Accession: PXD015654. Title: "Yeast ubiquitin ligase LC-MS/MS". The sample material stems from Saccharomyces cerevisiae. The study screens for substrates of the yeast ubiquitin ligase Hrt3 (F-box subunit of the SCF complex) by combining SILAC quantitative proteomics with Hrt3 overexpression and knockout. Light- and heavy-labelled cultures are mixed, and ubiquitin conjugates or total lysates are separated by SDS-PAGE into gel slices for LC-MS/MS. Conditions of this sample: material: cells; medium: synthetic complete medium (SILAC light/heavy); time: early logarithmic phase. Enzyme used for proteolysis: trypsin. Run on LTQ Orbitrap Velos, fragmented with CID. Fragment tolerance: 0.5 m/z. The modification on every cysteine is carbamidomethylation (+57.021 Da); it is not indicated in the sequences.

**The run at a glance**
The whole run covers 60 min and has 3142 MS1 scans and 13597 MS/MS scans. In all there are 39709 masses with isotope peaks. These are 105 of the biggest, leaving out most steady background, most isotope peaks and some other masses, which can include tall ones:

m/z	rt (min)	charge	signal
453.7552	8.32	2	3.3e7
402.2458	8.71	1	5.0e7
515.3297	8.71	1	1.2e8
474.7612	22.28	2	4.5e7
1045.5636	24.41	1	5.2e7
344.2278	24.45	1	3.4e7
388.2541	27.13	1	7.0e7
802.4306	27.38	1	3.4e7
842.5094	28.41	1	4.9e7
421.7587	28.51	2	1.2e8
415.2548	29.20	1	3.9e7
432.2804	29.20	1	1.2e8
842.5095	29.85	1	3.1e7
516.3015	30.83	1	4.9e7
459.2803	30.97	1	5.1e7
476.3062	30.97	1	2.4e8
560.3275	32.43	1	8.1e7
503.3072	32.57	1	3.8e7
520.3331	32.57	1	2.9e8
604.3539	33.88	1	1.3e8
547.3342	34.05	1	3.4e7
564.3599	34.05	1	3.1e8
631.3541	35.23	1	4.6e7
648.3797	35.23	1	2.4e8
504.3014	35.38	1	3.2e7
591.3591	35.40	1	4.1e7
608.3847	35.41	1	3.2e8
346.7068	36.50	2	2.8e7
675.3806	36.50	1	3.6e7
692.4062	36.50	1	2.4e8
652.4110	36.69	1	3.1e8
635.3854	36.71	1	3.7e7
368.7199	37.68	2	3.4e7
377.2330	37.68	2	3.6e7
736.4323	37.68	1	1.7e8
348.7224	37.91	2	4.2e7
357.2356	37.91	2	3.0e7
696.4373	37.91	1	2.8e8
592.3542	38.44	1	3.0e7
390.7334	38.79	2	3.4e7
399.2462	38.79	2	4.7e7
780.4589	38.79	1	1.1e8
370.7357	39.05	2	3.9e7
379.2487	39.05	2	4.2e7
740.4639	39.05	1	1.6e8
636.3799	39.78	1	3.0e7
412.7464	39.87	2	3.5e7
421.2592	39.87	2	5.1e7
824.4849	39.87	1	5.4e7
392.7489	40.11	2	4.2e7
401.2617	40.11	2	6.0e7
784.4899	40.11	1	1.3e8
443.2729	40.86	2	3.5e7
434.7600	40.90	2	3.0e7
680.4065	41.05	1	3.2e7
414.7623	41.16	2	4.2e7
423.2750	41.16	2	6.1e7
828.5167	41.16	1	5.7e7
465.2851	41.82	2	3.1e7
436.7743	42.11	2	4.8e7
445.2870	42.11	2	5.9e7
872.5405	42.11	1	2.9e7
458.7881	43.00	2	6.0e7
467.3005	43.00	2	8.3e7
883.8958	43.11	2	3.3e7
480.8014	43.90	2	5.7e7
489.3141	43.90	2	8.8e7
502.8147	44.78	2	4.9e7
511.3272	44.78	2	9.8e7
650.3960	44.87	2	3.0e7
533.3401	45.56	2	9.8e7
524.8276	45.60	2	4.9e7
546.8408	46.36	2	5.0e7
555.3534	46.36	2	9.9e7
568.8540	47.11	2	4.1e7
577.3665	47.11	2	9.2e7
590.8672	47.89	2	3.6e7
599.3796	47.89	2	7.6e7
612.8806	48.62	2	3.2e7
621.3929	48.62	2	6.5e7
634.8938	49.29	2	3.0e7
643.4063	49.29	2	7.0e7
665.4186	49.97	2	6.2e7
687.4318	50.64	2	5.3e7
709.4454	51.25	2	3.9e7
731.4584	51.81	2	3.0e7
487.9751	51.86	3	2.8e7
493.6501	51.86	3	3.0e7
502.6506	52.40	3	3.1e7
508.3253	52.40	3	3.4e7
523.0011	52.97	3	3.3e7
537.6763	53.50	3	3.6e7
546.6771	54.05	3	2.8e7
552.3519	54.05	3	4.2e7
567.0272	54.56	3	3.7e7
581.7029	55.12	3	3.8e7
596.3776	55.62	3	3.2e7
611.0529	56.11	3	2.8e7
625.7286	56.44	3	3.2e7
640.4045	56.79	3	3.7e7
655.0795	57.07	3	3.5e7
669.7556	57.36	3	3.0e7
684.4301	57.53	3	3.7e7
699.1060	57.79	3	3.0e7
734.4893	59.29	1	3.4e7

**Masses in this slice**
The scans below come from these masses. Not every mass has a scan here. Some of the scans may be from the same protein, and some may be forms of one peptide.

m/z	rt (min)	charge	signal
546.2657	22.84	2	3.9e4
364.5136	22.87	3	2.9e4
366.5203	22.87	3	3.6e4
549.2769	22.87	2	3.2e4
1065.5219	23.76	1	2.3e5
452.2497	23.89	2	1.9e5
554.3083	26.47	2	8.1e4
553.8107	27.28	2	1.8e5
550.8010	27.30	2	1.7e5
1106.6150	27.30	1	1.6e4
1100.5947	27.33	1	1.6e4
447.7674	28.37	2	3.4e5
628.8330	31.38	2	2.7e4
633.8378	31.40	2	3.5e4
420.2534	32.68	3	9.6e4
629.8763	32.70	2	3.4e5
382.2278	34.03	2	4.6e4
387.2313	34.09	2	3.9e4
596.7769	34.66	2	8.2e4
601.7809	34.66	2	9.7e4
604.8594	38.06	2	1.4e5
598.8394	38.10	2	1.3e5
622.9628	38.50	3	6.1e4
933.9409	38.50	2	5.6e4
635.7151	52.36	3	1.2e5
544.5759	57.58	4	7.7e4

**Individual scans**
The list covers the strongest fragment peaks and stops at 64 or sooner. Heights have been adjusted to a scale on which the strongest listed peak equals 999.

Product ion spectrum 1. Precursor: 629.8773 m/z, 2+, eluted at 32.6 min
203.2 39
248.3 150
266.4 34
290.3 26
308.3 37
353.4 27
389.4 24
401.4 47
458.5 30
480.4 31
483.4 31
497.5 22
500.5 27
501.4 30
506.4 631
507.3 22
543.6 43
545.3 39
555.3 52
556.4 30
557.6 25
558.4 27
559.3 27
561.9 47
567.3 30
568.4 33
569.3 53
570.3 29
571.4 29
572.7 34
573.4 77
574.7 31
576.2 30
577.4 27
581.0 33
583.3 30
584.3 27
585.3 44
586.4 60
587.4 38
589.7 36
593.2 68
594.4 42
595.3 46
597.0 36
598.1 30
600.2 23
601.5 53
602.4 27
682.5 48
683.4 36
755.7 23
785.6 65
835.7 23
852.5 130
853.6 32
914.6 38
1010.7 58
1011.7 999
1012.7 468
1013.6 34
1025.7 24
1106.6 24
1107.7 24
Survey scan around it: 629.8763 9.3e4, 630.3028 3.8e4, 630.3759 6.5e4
Possible sequences:
1. LK[+6.0201]PEYQEVIK[+6.0201] (prob. 95%)
Protein: Squalene synthase ERG9 (ERG9, P29704)
Marked peaks: y2 = 266.4; y6 = 785.6; y7 = 914.6; y8 = 1011.7; y8++ = 506.4; b2 = 248.3; b9 = 1106.6; y8 iso1 = 1012.7

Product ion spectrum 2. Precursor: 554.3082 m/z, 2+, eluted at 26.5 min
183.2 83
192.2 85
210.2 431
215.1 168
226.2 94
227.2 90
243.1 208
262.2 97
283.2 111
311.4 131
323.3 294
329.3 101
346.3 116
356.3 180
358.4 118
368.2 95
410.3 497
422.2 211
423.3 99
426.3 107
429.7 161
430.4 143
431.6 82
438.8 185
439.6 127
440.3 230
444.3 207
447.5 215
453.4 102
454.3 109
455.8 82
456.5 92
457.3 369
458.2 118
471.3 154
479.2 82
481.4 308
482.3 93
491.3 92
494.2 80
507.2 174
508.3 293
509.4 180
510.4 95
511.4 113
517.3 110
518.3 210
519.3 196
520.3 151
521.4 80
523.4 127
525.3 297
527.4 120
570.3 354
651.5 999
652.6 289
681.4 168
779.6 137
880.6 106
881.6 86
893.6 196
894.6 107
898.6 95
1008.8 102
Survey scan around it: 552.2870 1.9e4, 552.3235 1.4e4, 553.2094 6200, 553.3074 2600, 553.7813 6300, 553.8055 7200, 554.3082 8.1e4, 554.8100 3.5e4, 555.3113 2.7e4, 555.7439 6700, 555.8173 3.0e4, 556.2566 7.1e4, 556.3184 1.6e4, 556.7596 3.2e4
Possible sequences:
1. VDNQIGASIGK[+6.0201] (prob. 99%)
Protein: V-type proton ATPase subunit C (VMA5, P31412)
Marked peaks: y2 = 210.2; y3 = 323.3; y4 = 410.3; y5 = 481.4; y7 = 651.5; y8 = 779.6; y9 = 893.6; y9++ = 447.5; b2 = 215.1; b3 = 329.3; b4 = 457.3; b5 = 570.3; b9 = 898.6; y2-H2O = 192.2; b4-NH3 = 440.3; b7-NH3 = 681.4; b9-H2O = 880.6; b4 iso1 = 458.2; y5 iso1 = 482.3; y7 iso1 = 652.6; y9 iso1 = 894.6

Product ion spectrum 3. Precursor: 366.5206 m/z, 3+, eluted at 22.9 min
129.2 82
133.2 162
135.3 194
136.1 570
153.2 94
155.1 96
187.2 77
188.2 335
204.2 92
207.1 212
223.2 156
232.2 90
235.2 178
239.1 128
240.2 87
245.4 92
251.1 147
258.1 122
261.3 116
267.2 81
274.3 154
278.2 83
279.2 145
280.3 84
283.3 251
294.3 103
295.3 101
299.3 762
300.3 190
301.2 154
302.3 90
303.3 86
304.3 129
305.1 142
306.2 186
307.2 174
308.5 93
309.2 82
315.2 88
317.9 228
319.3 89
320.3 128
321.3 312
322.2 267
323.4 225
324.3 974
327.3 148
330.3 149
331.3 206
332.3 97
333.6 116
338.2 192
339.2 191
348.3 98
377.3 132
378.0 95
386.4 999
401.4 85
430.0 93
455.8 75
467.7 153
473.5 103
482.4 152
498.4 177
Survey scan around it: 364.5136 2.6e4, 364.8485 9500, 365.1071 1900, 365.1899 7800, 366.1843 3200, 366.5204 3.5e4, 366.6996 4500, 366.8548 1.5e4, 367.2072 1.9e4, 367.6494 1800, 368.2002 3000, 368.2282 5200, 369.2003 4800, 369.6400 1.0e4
Possible sequences:
1. YYHGSHLSK[+6.0201] (prob. 98%)
Protein: Glycerophosphocholine acyltransferase 1 (GPC1, P48236)
Marked peaks: y1 = 153.2; y6++ = 317.9; y7++ = 386.4; b4++ = 261.3; y5-H2O+++ = 187.2; a2 = 299.3; imm(Y) = 136.1

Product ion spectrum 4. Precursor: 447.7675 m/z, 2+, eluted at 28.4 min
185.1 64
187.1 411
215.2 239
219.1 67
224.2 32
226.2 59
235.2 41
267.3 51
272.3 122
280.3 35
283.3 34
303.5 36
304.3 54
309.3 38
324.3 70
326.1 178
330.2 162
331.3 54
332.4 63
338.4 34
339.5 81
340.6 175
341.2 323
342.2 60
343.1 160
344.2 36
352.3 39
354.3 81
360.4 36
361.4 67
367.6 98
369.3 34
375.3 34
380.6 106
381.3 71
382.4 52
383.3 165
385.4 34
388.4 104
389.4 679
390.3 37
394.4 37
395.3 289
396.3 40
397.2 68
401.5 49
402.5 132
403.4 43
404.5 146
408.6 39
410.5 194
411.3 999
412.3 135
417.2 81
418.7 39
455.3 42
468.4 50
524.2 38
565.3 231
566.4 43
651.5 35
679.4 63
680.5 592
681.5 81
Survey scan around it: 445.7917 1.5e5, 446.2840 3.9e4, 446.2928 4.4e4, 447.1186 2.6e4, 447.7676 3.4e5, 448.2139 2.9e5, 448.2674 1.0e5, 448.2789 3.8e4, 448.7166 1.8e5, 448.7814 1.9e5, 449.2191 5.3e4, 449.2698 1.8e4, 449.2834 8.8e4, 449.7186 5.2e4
Possible sequences:
1. TIDPVIAR[+10.0083] (prob. 99%)
Protein: N-(5'-phosphoribosyl)anthranilate isomerase (TRP1, P00912)
Marked peaks: y1 = 185.1; y3 = 369.3; y4 = 468.4; y5 = 565.3; y6 = 680.5; b2 = 215.2; b3 = 330.2; y3-NH3 = 352.3; a2 = 187.1; y5 iso1 = 566.4; y6 iso1 = 681.5

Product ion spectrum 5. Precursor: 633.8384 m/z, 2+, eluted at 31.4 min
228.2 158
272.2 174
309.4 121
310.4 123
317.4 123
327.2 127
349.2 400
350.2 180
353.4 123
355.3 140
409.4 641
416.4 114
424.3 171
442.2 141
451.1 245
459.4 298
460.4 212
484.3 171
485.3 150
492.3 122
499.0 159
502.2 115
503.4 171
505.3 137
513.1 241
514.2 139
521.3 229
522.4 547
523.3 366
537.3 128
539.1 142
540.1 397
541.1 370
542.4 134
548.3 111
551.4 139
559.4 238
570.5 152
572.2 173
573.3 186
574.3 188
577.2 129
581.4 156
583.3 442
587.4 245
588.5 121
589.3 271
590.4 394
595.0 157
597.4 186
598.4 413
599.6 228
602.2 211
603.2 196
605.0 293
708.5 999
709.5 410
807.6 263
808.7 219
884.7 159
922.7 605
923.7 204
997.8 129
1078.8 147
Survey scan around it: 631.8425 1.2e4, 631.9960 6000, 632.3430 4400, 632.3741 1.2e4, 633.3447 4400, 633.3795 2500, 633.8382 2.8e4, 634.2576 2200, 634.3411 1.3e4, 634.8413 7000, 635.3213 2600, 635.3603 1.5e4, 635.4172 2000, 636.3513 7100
Possible sequences:
1. STGVDVSVISHR[+10.0083] (prob. 99%)
Protein: Actin-related protein 3 (ARP3, P47117)
Marked peaks: y3 = 409.4; y4 = 522.4; y6 = 708.5; y7 = 807.6; y8 = 922.7; y10 = 1078.8; y10++ = 540.1; y11++ = 590.4; b6 = 559.4; b3-H2O = 228.2; b4-H2O = 327.2; b5-H2O = 442.2; a4 = 317.4; y6 iso1 = 709.5; y8 iso1 = 923.7

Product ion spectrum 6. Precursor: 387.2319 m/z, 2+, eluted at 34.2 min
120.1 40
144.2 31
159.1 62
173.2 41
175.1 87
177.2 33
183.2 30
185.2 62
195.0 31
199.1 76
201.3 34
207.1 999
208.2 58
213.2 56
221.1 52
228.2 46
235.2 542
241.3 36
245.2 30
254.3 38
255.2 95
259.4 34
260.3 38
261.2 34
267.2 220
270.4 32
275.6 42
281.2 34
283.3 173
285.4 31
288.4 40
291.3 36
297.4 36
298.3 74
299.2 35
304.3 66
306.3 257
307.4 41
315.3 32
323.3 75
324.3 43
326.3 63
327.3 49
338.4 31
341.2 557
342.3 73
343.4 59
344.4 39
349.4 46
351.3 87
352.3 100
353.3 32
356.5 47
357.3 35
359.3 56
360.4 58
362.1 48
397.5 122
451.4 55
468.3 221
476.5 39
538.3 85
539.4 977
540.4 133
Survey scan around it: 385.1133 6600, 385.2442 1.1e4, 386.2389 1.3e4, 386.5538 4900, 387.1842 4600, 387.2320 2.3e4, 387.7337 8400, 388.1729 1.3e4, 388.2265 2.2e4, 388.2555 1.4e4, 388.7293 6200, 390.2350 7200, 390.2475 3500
Possible sequences:
1. SFAAVIR[+10.0083] (prob. 99%)
Protein: Squalene synthase ERG9 (ERG9, P29704)
Marked peaks: y1 = 185.2; y2 = 298.3; y3 = 397.5; y4 = 468.3; y5 = 539.4; b2 = 235.2; b3 = 306.3; b5 = 476.5; a2 = 207.1; imm(F) = 120.1; y5 iso1 = 540.4

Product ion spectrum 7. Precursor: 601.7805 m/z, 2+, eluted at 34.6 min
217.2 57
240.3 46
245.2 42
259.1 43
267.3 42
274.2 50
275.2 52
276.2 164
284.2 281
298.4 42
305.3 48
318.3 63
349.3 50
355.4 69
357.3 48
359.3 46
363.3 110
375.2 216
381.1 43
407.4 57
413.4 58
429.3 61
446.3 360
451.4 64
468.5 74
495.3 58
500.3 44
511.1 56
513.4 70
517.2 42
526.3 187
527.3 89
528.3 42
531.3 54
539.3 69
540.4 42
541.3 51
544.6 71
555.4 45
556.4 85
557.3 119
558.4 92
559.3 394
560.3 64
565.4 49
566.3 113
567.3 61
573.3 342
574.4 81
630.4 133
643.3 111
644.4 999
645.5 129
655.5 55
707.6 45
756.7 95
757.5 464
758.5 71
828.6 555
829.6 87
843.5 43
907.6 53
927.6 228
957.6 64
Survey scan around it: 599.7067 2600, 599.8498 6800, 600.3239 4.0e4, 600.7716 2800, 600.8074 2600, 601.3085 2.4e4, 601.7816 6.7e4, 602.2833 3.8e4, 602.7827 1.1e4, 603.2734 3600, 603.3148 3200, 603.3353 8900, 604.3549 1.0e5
Possible sequences:
1. DCVAIACDLR[+10.0083] (prob. 99%)
Protein: Proteasome subunit beta type-3 (PUP3, P25451)
Marked peaks: y2 = 298.4; y3 = 413.4; y4 = 573.3; y5 = 644.4; y6 = 757.5; y7 = 828.6; y8 = 927.6; b2 = 276.2; b3 = 375.2; b4 = 446.3; b5 = 559.3; b6 = 630.4; y4-H2O = 555.4; y4-NH3 = 556.4; b3-H2O = 357.3; b5-H2O = 541.3; b5 iso1 = 560.3; y4 iso1 = 574.4; y5 iso1 = 645.5; y6 iso1 = 758.5; y7 iso1 = 829.6

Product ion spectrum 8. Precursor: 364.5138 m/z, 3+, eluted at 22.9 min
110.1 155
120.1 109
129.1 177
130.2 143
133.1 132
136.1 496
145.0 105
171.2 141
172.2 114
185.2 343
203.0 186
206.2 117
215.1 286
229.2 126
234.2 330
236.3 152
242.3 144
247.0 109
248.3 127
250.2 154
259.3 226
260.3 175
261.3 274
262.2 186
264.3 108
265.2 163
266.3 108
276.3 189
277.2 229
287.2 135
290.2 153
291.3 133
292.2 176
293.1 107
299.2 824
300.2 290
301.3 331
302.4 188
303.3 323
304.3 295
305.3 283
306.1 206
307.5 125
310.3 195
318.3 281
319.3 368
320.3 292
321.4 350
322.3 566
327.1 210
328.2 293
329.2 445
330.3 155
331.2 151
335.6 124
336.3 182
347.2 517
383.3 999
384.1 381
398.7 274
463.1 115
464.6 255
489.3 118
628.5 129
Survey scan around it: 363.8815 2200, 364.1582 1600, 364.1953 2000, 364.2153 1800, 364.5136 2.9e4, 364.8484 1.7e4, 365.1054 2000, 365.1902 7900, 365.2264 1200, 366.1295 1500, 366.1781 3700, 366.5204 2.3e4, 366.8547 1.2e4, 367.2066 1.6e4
Possible sequences:
1. YYHGSHLSK (prob. 95%)
Protein: Glycerophosphocholine acyltransferase 1 (GPC1, P48236)
Marked peaks: y2 = 234.2; y3 = 347.2; y6 = 628.5; y7++ = 383.3; b2 = 327.1; b4++ = 261.3; a2 = 299.2; imm(H) = 110.1; imm(Y) = 136.1

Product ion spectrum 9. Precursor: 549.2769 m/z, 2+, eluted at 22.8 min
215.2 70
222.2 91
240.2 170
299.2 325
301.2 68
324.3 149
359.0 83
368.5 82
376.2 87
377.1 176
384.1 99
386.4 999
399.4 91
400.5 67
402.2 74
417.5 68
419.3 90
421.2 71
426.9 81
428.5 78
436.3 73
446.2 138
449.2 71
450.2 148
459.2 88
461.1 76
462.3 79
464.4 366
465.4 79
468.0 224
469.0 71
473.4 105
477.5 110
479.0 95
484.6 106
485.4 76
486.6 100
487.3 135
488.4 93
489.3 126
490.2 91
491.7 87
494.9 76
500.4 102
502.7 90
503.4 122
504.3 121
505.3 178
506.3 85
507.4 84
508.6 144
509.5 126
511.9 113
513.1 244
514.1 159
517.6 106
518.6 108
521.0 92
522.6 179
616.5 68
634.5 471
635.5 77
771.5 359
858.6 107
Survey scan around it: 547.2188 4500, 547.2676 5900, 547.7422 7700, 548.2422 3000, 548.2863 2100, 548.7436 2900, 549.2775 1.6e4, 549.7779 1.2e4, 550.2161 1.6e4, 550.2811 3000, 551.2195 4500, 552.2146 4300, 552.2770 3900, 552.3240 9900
Against scan 8, the neutral mass is about 6.02 Da heavier. Moved by the same mass, divided by the ion's charge: that scan's y2 to 240.2, y6 to 634.5, y7++ to 386.4.
Possible sequences:
1. YYHGSHLSK[+6.0201] (prob. 98%)
Protein: Glycerophosphocholine acyltransferase 1 (GPC1, P48236)
Marked peaks: y2 = 240.2; y6 = 634.5; y7 = 771.5; y7++ = 386.4; y8++ = 468.0; b3 = 464.4; b7 = 858.6; y6-H2O = 616.5; b3-H2O = 446.2; b4-H2O = 503.4; a2 = 299.2; a3 = 436.3; b3 iso1 = 465.4; y6 iso1 = 635.5

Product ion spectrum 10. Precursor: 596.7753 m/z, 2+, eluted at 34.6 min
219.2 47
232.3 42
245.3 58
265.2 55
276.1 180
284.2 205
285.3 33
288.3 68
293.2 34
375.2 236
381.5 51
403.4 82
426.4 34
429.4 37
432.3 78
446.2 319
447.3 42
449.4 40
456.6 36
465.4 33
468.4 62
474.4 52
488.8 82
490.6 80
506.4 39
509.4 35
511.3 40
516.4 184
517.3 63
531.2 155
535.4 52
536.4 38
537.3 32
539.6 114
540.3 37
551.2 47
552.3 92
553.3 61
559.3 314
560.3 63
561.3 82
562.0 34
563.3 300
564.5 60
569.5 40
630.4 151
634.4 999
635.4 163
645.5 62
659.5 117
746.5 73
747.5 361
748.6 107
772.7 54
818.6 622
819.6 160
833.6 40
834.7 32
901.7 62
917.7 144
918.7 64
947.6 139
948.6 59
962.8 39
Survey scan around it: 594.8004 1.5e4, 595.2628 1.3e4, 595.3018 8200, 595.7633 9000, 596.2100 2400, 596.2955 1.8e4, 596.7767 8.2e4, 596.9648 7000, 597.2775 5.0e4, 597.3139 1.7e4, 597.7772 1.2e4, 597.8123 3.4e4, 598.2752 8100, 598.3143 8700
Relative to scan 7, this peptide measures about 10.01 Da lighter. Recurring here: that scan's b2, b3, b4, b5 and b6. Moved by the same mass: that scan's y2 to 288.3, y3 to 403.4, y4 to 563.3, y5 to 634.4, y6 to 747.5.
Possible sequences:
1. DCVAIACDLR (prob. 99%)
Protein: Proteasome subunit beta type-3 (PUP3, P25451)
Marked peaks: y2 = 288.3; y3 = 403.4; y4 = 563.3; y5 = 634.4; y6 = 747.5; y7 = 818.6; y8 = 917.7; y9++ = 539.6; b2 = 276.1; b3 = 375.2; b4 = 446.2; b5 = 559.3; b6 = 630.4; b4 iso1 = 447.3; b5 iso1 = 560.3; y4 iso1 = 564.5; y5 iso1 = 635.4; y6 iso1 = 748.6; y7 iso1 = 819.6; y8 iso1 = 918.7

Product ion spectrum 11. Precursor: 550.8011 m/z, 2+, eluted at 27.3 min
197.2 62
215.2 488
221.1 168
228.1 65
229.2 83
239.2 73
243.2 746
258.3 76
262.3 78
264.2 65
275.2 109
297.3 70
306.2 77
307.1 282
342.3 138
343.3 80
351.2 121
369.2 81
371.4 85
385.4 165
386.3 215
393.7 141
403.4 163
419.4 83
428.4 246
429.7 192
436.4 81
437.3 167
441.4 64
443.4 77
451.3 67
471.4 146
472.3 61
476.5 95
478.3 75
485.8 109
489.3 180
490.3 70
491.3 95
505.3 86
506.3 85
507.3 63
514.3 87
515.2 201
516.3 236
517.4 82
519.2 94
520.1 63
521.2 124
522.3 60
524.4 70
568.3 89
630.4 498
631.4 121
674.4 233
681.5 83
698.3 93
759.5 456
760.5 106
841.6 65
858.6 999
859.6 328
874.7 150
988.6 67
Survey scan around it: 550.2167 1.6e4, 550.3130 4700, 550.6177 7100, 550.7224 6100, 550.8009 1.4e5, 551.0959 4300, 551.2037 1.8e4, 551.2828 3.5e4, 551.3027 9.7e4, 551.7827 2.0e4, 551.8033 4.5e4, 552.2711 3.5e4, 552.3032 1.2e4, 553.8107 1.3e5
Possible sequences:
1. LEVENLQQK (prob. 99%)
Protein: Glycerophosphocholine acyltransferase 1 (GPC1, P48236)
Marked peaks: y2 = 275.2; y3 = 403.4; y4 = 516.3; y5 = 630.4; y6 = 759.5; y7 = 858.6; b2 = 243.2; b3 = 342.3; b4 = 471.4; b6 = 698.3; y2-NH3 = 258.3; y3-H2O = 385.4; y3-NH3 = 386.3; y7-NH3 = 841.6; b5-NH3 = 568.3; b6-NH3 = 681.5; a2 = 215.2; a4 = 443.4; b4 iso1 = 472.3; y4 iso1 = 517.4; y5 iso1 = 631.4; y6 iso1 = 760.5; y7 iso1 = 859.6

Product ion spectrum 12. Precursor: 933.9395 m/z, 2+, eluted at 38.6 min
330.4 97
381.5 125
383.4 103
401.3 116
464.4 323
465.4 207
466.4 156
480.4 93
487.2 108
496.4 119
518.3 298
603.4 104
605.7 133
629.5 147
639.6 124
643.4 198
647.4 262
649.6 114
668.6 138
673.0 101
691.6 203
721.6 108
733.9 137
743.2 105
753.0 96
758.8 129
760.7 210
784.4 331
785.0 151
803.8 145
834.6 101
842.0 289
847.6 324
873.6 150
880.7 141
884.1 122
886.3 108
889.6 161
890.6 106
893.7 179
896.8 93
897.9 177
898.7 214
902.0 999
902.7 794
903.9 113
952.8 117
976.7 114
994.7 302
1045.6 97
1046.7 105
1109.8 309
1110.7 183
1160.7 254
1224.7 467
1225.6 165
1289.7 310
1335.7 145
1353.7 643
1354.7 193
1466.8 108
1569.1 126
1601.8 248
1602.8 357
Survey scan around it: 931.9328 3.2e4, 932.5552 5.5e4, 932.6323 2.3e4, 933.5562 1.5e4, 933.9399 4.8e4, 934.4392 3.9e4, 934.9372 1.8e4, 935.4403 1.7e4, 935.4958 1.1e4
Possible sequences:
1. ALDTIEDDM[+15.9949]SIEHDLK[+6.0201] (prob. 99%)
Protein: Squalene synthase ERG9 (ERG9, P29704)
Marked peaks: y5 = 647.4; y6 = 760.7; y7 = 847.6; y8 = 994.7; y9 = 1109.8; y10 = 1224.7; y11 = 1353.7; y12 = 1466.8; y13++ = 784.4; y14++ = 842.0; y15++ = 898.7; b4 = 401.3; b6 = 643.4; b8 = 873.6; b14 = 1601.8; y5-H2O = 629.5; y11-H2O = 1335.7; b4-H2O = 383.4; b5-H2O = 496.4; y9 iso1 = 1110.7; y10 iso1 = 1225.6; y11 iso1 = 1354.7

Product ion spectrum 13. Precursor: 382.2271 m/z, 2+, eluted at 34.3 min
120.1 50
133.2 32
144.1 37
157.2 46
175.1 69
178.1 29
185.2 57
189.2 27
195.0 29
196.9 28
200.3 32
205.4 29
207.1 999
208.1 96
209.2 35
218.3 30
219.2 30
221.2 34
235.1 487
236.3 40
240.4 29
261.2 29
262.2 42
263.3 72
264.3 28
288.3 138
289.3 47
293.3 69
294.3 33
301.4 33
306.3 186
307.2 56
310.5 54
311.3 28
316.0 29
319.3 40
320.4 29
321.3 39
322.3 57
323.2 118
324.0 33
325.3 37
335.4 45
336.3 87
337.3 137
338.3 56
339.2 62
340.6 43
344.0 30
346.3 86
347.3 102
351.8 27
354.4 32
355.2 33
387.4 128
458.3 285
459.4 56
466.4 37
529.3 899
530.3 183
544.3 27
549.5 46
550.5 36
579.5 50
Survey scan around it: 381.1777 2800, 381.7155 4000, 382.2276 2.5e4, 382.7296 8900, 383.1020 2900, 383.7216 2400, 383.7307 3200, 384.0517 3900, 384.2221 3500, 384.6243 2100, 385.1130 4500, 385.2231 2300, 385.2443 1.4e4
Relative to scan 6, the neutral mass is about 10.01 Da lighter. Recurring here: that scan's b2 and b3. Moved by the same mass: that scan's y1 to 175.1, y2 to 288.3, y3 to 387.4, y4 to 458.3, y5 to 529.3.
Possible sequences:
1. SFAAVIR (prob. 99%)
Protein: Squalene synthase ERG9 (ERG9, P29704)
Marked peaks: y1 = 175.1; y2 = 288.3; y3 = 387.4; y4 = 458.3; y5 = 529.3; b2 = 235.1; b3 = 306.3; a2 = 207.1; imm(F) = 120.1; y4 iso1 = 459.4; y5 iso1 = 530.3

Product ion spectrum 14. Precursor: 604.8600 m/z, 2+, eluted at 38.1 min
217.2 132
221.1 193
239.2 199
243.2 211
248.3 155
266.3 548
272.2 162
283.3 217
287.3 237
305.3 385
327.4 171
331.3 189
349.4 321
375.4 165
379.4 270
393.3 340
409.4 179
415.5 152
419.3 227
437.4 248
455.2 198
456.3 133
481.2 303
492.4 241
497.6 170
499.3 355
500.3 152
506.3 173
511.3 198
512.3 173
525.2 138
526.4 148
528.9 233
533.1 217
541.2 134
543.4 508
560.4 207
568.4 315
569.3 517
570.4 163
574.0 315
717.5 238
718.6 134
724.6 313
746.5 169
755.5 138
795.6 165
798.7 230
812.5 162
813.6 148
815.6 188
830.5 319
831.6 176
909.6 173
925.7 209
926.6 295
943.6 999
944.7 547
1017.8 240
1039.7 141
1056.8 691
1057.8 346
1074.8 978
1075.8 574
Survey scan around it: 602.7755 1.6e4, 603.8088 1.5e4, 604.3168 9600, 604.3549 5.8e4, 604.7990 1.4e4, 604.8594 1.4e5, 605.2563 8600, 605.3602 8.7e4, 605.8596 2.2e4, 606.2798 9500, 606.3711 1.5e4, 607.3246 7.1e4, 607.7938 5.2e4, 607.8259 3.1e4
Possible sequences:
1. K[+6.0201]GTTCYLILK[+6.0201] (prob. 99%)
Protein: Squalene synthase ERG9 (ERG9, P29704)
Marked peaks: y2 = 266.3; y3 = 379.4; y4 = 492.4; y6 = 815.6; y8 = 1017.8; y9 = 1074.8; b6 = 717.5; b7 = 830.5; b8 = 943.6; b9 = 1056.8; y2-H2O = 248.3; b7-H2O = 812.5; b8-NH3 = 926.6; b9-NH3 = 1039.7; a5 = 526.4; b9++ or y9-H2O++ = 528.9; b6 iso1 = 718.6; b7 iso1 = 831.6; b8 iso1 = 944.7; b9 iso1 = 1057.8; y9 iso1 = 1075.8

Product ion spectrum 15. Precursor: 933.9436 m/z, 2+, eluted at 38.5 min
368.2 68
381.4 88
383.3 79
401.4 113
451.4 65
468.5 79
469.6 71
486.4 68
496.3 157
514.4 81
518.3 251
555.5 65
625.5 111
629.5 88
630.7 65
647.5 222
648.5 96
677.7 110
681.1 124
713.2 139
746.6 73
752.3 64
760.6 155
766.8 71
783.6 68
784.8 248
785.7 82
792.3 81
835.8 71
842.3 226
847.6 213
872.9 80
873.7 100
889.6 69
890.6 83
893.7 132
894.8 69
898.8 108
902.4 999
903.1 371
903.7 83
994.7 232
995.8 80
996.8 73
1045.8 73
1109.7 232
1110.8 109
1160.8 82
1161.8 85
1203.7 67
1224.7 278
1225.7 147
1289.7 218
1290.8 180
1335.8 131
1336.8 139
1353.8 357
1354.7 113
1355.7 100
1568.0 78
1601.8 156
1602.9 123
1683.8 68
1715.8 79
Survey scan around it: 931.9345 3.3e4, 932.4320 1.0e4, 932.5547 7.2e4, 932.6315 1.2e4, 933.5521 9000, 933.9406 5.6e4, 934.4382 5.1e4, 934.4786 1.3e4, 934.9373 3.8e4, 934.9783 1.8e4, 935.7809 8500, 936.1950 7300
Same precursor as scan 12 and at about the same time. Recurring here: that scan's y7, y8, y9, y10, y11, y13++, y14++ and y15++.
Possible sequences:
1. ALDTIEDDM[+15.9949]SIEHDLK[+6.0201] (prob. 99%)
Protein: Squalene synthase ERG9 (ERG9, P29704)
Marked peaks: y3 = 381.4; y4 = 518.3; y5 = 647.5; y6 = 760.6; y7 = 847.6; y8 = 994.7; y9 = 1109.7; y9++ = 555.5; y10 = 1224.7; y11 = 1353.8; y11++ = 677.7; y13 = 1568.0; y13++ = 784.8; y14++ = 842.3; y15++ = 898.8; b4 = 401.4; b5 = 514.4; b14 = 1601.8; y5-H2O = 629.5; y11-H2O = 1335.8; y11-NH3 = 1336.8; y15-H2O++ = 889.6; b4-H2O = 383.3; b5-H2O = 496.3; b6-H2O = 625.5; b11-NH3 = 1203.7; a5 = 486.4; y5 iso1 = 648.5; y8 iso1 = 995.8; y9 iso1 = 1110.8; y10 iso1 = 1225.7; y11 iso1 = 1354.7; b14 iso1 = 1602.9

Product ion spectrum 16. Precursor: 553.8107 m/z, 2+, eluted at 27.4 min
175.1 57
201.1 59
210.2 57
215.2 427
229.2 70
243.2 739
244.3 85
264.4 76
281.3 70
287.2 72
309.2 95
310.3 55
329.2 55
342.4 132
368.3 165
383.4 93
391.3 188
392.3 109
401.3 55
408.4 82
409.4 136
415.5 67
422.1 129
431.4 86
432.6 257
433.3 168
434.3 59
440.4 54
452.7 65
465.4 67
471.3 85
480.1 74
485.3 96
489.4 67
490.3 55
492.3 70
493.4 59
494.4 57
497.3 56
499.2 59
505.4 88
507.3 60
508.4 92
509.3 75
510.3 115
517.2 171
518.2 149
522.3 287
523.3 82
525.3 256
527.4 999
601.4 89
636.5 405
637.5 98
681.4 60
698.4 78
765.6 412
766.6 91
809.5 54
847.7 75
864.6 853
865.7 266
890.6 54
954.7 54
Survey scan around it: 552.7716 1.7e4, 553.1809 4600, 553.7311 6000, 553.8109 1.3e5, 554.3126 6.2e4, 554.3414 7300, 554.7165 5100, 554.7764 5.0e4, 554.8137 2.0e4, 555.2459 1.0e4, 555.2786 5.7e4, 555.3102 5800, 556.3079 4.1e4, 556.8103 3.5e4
Relative to scan 11, the neutral mass is about 6.02 Da heavier. Recurring here: that scan's b2, b3, b4 and b6. Moved by the same mass: that scan's y2 to 281.3, y3 to 409.4, y4 to 522.3, y5 to 636.5, y6 to 765.6.
Possible sequences:
1. LEVENLQQK[+6.0201] (prob. 99%)
Protein: Glycerophosphocholine acyltransferase 1 (GPC1, P48236)
Marked peaks: y2 = 281.3; y3 = 409.4; y4 = 522.3; y5 = 636.5; y6 = 765.6; y6++ = 383.4; y7 = 864.6; b2 = 243.2; b3 = 342.4; b4 = 471.3; b6 = 698.4; b8 = 954.7; y2-NH3 = 264.4; y3-H2O = 391.3; y4-NH3 = 505.4; y7-NH3 = 847.7; b6-NH3 = 681.4; b7-NH3 = 809.5; a2 = 215.2; y4 iso1 = 523.3; y5 iso1 = 637.5; y6 iso1 = 766.6; y7 iso1 = 865.7

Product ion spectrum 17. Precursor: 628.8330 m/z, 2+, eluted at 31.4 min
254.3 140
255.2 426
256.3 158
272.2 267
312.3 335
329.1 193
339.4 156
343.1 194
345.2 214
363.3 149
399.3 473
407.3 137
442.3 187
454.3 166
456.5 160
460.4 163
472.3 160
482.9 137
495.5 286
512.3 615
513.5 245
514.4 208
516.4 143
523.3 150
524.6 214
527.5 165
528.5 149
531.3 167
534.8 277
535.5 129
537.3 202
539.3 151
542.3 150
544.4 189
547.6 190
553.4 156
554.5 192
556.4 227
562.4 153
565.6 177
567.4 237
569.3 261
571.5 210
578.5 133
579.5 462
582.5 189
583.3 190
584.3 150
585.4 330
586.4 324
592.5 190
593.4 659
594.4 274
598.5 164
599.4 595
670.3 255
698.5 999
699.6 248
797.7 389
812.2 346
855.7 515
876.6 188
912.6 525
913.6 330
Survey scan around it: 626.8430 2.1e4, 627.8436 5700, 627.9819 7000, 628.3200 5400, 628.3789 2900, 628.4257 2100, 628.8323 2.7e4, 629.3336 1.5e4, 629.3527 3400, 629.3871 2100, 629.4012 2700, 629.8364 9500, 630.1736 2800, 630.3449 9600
Against scan 5, the neutral mass is about 10.01 Da lighter. Shifted by that mass: that scan's y3 to 399.3, y4 to 512.3, y6 to 698.5, y7 to 797.7, y8 to 912.6.
Possible sequences:
1. STGVDVSVISHR (prob. 99%)
Protein: Actin-related protein 3 (ARP3, P47117)
Marked peaks: y2 = 312.3; y3 = 399.3; y4 = 512.3; y6 = 698.5; y7 = 797.7; y8 = 912.6; y11++ = 585.4; b4 = 345.2; b5 = 460.4; b5-H2O = 442.3; y4 iso1 = 513.5; y6 iso1 = 699.6; y8 iso1 = 913.6

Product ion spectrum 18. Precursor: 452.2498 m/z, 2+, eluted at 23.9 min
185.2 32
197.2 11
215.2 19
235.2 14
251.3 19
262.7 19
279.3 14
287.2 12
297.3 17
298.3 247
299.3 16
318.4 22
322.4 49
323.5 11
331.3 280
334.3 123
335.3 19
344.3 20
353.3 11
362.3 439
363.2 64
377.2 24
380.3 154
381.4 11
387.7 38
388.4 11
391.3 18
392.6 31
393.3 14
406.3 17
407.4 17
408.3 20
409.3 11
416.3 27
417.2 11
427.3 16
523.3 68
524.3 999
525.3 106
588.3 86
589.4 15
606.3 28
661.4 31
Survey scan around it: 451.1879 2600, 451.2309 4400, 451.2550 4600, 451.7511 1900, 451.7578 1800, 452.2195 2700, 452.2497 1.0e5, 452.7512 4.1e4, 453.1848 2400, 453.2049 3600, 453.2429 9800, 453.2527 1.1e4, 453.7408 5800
Possible sequences:
1. ELHPELR[+10.0083] (prob. 99%)
Protein: Squalene synthase ERG9 (ERG9, P29704)
Marked peaks: y1 = 185.2; y2 = 298.3; y4 = 524.3; y5 = 661.4; y5++ = 331.3; y6++ = 387.7; b3 = 380.3; b5 = 606.3; y5-H2O++ = 322.4; b3-H2O = 362.3; b5-H2O = 588.3; b3 iso1 = 381.4; y4 iso1 = 525.3; b5-H2O iso1 = 589.4

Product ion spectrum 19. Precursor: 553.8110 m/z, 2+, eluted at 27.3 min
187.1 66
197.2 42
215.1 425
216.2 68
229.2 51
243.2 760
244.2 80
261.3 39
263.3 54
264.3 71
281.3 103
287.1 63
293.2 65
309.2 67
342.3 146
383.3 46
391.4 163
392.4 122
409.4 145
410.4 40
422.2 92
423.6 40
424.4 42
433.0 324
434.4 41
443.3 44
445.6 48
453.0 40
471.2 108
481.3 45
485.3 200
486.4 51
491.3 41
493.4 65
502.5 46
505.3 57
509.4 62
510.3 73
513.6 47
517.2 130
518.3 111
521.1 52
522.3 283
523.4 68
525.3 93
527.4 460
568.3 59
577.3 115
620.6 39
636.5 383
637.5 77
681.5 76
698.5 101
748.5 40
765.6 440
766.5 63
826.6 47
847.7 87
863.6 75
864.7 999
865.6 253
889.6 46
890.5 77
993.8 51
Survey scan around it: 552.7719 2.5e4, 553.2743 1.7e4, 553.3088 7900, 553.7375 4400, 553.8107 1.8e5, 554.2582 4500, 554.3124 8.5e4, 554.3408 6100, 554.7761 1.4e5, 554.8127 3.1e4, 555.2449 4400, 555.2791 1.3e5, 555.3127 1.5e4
Same precursor as scan 16 and at about the same time. Recurring here: that scan's b6, y2, y3, y4, y5, y6, y6++ and y7.
Possible sequences:
1. LEVENLQQK[+6.0201] (prob. 99%)
Protein: Glycerophosphocholine acyltransferase 1 (GPC1, P48236)
Marked peaks: y2 = 281.3; y3 = 409.4; y4 = 522.3; y5 = 636.5; y6 = 765.6; y6++ = 383.3; y7 = 864.7; y7++ = 433.0; y8 = 993.8; b2 = 243.2; b3 = 342.3; b6 = 698.5; b7 = 826.6; y2-H2O = 263.3; y2-NH3 = 264.3; y3-H2O = 391.4; y6-NH3 = 748.5; y7-NH3 = 847.7; b5-NH3 = 568.3; b6-NH3 = 681.5; a2 = 215.1; y3 iso1 = 410.4; y4 iso1 = 523.4; y5 iso1 = 637.5; y6 iso1 = 766.5; y7 iso1 = 865.6

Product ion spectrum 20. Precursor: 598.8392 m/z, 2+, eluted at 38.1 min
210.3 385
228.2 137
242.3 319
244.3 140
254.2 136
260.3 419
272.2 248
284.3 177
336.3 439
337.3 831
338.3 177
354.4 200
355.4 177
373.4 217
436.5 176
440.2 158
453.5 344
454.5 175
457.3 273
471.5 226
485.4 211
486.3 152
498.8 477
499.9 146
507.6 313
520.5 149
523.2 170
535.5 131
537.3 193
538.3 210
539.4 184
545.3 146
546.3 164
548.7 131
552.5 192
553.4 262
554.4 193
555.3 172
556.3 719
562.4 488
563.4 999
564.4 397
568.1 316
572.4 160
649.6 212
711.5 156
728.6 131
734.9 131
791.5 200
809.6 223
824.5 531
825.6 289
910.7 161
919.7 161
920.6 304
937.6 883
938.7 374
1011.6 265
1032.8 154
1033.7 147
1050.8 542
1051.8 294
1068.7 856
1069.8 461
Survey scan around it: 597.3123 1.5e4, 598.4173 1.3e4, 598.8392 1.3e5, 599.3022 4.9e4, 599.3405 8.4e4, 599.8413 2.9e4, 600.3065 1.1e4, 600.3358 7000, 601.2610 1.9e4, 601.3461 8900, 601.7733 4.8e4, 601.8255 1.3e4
Possible sequences:
1. KGTTCYLILK (prob. 99%)
Protein: Squalene synthase ERG9 (ERG9, P29704)
Marked peaks: y2 = 260.3; y3 = 373.4; y5 = 649.6; y6 = 809.6; y7 = 910.7; y8 = 1011.6; y9 = 1068.7; b6 = 711.5; b7 = 824.5; b8 = 937.6; b9 = 1050.8; y2-H2O = 242.3; b7 iso1 = 825.6; b8 iso1 = 938.7; b9 iso1 = 1051.8; y9 iso1 = 1069.8

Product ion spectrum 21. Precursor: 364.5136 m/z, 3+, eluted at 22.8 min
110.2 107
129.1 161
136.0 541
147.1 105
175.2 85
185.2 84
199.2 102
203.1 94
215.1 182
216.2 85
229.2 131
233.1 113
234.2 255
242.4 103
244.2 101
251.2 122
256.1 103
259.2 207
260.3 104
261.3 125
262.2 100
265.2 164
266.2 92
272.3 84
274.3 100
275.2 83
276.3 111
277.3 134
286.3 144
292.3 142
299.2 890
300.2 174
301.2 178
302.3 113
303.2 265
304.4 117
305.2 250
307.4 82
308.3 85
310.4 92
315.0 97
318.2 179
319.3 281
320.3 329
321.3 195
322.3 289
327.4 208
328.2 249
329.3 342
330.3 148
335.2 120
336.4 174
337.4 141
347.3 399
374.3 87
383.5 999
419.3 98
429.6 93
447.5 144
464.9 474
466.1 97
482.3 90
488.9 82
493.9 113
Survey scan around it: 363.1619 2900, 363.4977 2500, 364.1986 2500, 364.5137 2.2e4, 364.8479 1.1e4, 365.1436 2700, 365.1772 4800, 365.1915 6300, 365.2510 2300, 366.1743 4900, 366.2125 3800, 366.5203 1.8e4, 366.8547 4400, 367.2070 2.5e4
The same precursor as scan 8 and at about the same time. Recurring here: scan 8's b4++, y2, y3 and y7++.
Possible sequences:
1. YYHGSHLSK (prob. 99%)
Protein: Glycerophosphocholine acyltransferase 1 (GPC1, P48236)
Marked peaks: y1 = 147.1; y2 = 234.2; y3 = 347.3; y5++ = 286.3; y6++ = 315.0; y7++ = 383.5; y8++ = 464.9; b4++ = 261.3; a2 = 299.2; imm(H) = 110.2; imm(Y) = 136.0

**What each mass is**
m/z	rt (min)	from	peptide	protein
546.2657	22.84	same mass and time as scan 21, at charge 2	YYHGSHLSK	GPC1
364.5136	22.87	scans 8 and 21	YYHGSHLSK	GPC1
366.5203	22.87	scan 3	YYHGSHLSK[+6.0201]	GPC1
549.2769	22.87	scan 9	YYHGSHLSK[+6.0201]	GPC1
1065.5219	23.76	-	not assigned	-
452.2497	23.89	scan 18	ELHPELR[+10.0083]	ERG9
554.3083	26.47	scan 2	VDNQIGASIGK[+6.0201]	VMA5
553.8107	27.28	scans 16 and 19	LEVENLQQK[+6.0201]	GPC1
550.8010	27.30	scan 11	LEVENLQQK	GPC1
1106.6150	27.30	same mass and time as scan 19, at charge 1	LEVENLQQK[+6.0201]	GPC1
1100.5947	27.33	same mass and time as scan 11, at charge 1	LEVENLQQK	GPC1
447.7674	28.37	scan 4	TIDPVIAR[+10.0083]	TRP1
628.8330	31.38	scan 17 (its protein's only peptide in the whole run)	STGVDVSVISHR	ARP3 (rests on one peptide)
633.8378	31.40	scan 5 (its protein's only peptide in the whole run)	STGVDVSVISHR[+10.0083]	ARP3 (rests on one peptide)
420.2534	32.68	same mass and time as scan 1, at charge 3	LK[+6.0201]PEYQEVIK[+6.0201]	ERG9
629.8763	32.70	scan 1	LK[+6.0201]PEYQEVIK[+6.0201]	ERG9
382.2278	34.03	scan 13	SFAAVIR	ERG9
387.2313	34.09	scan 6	SFAAVIR[+10.0083]	ERG9
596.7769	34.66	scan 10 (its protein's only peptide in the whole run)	DCVAIACDLR	PUP3 (rests on one peptide)
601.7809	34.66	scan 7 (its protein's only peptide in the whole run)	DCVAIACDLR[+10.0083]	PUP3 (rests on one peptide)
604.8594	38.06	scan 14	K[+6.0201]GTTCYLILK[+6.0201]	ERG9
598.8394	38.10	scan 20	KGTTCYLILK	ERG9
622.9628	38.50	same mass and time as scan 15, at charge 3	ALDTIEDDM[+15.9949]SIEHDLK[+6.0201]	ERG9
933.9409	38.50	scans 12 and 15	ALDTIEDDM[+15.9949]SIEHDLK[+6.0201]	ERG9
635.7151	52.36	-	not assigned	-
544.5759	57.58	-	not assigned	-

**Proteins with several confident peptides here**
- Scans 1, 6, 12, 13, 14, 15, 18 and 20: 5 peptides of Squalene synthase ERG9 (ERG9, P29704). These scans cover residues 52-65, 77-92, 136-145 and 325-334 of its 444 residues.
- Scans 3, 8, 9, 11, 16, 19 and 21: 2 peptides of Glycerophosphocholine acyltransferase 1 (GPC1, P48236). These scans cover residues 37-45 and 385-393 of its 432 residues.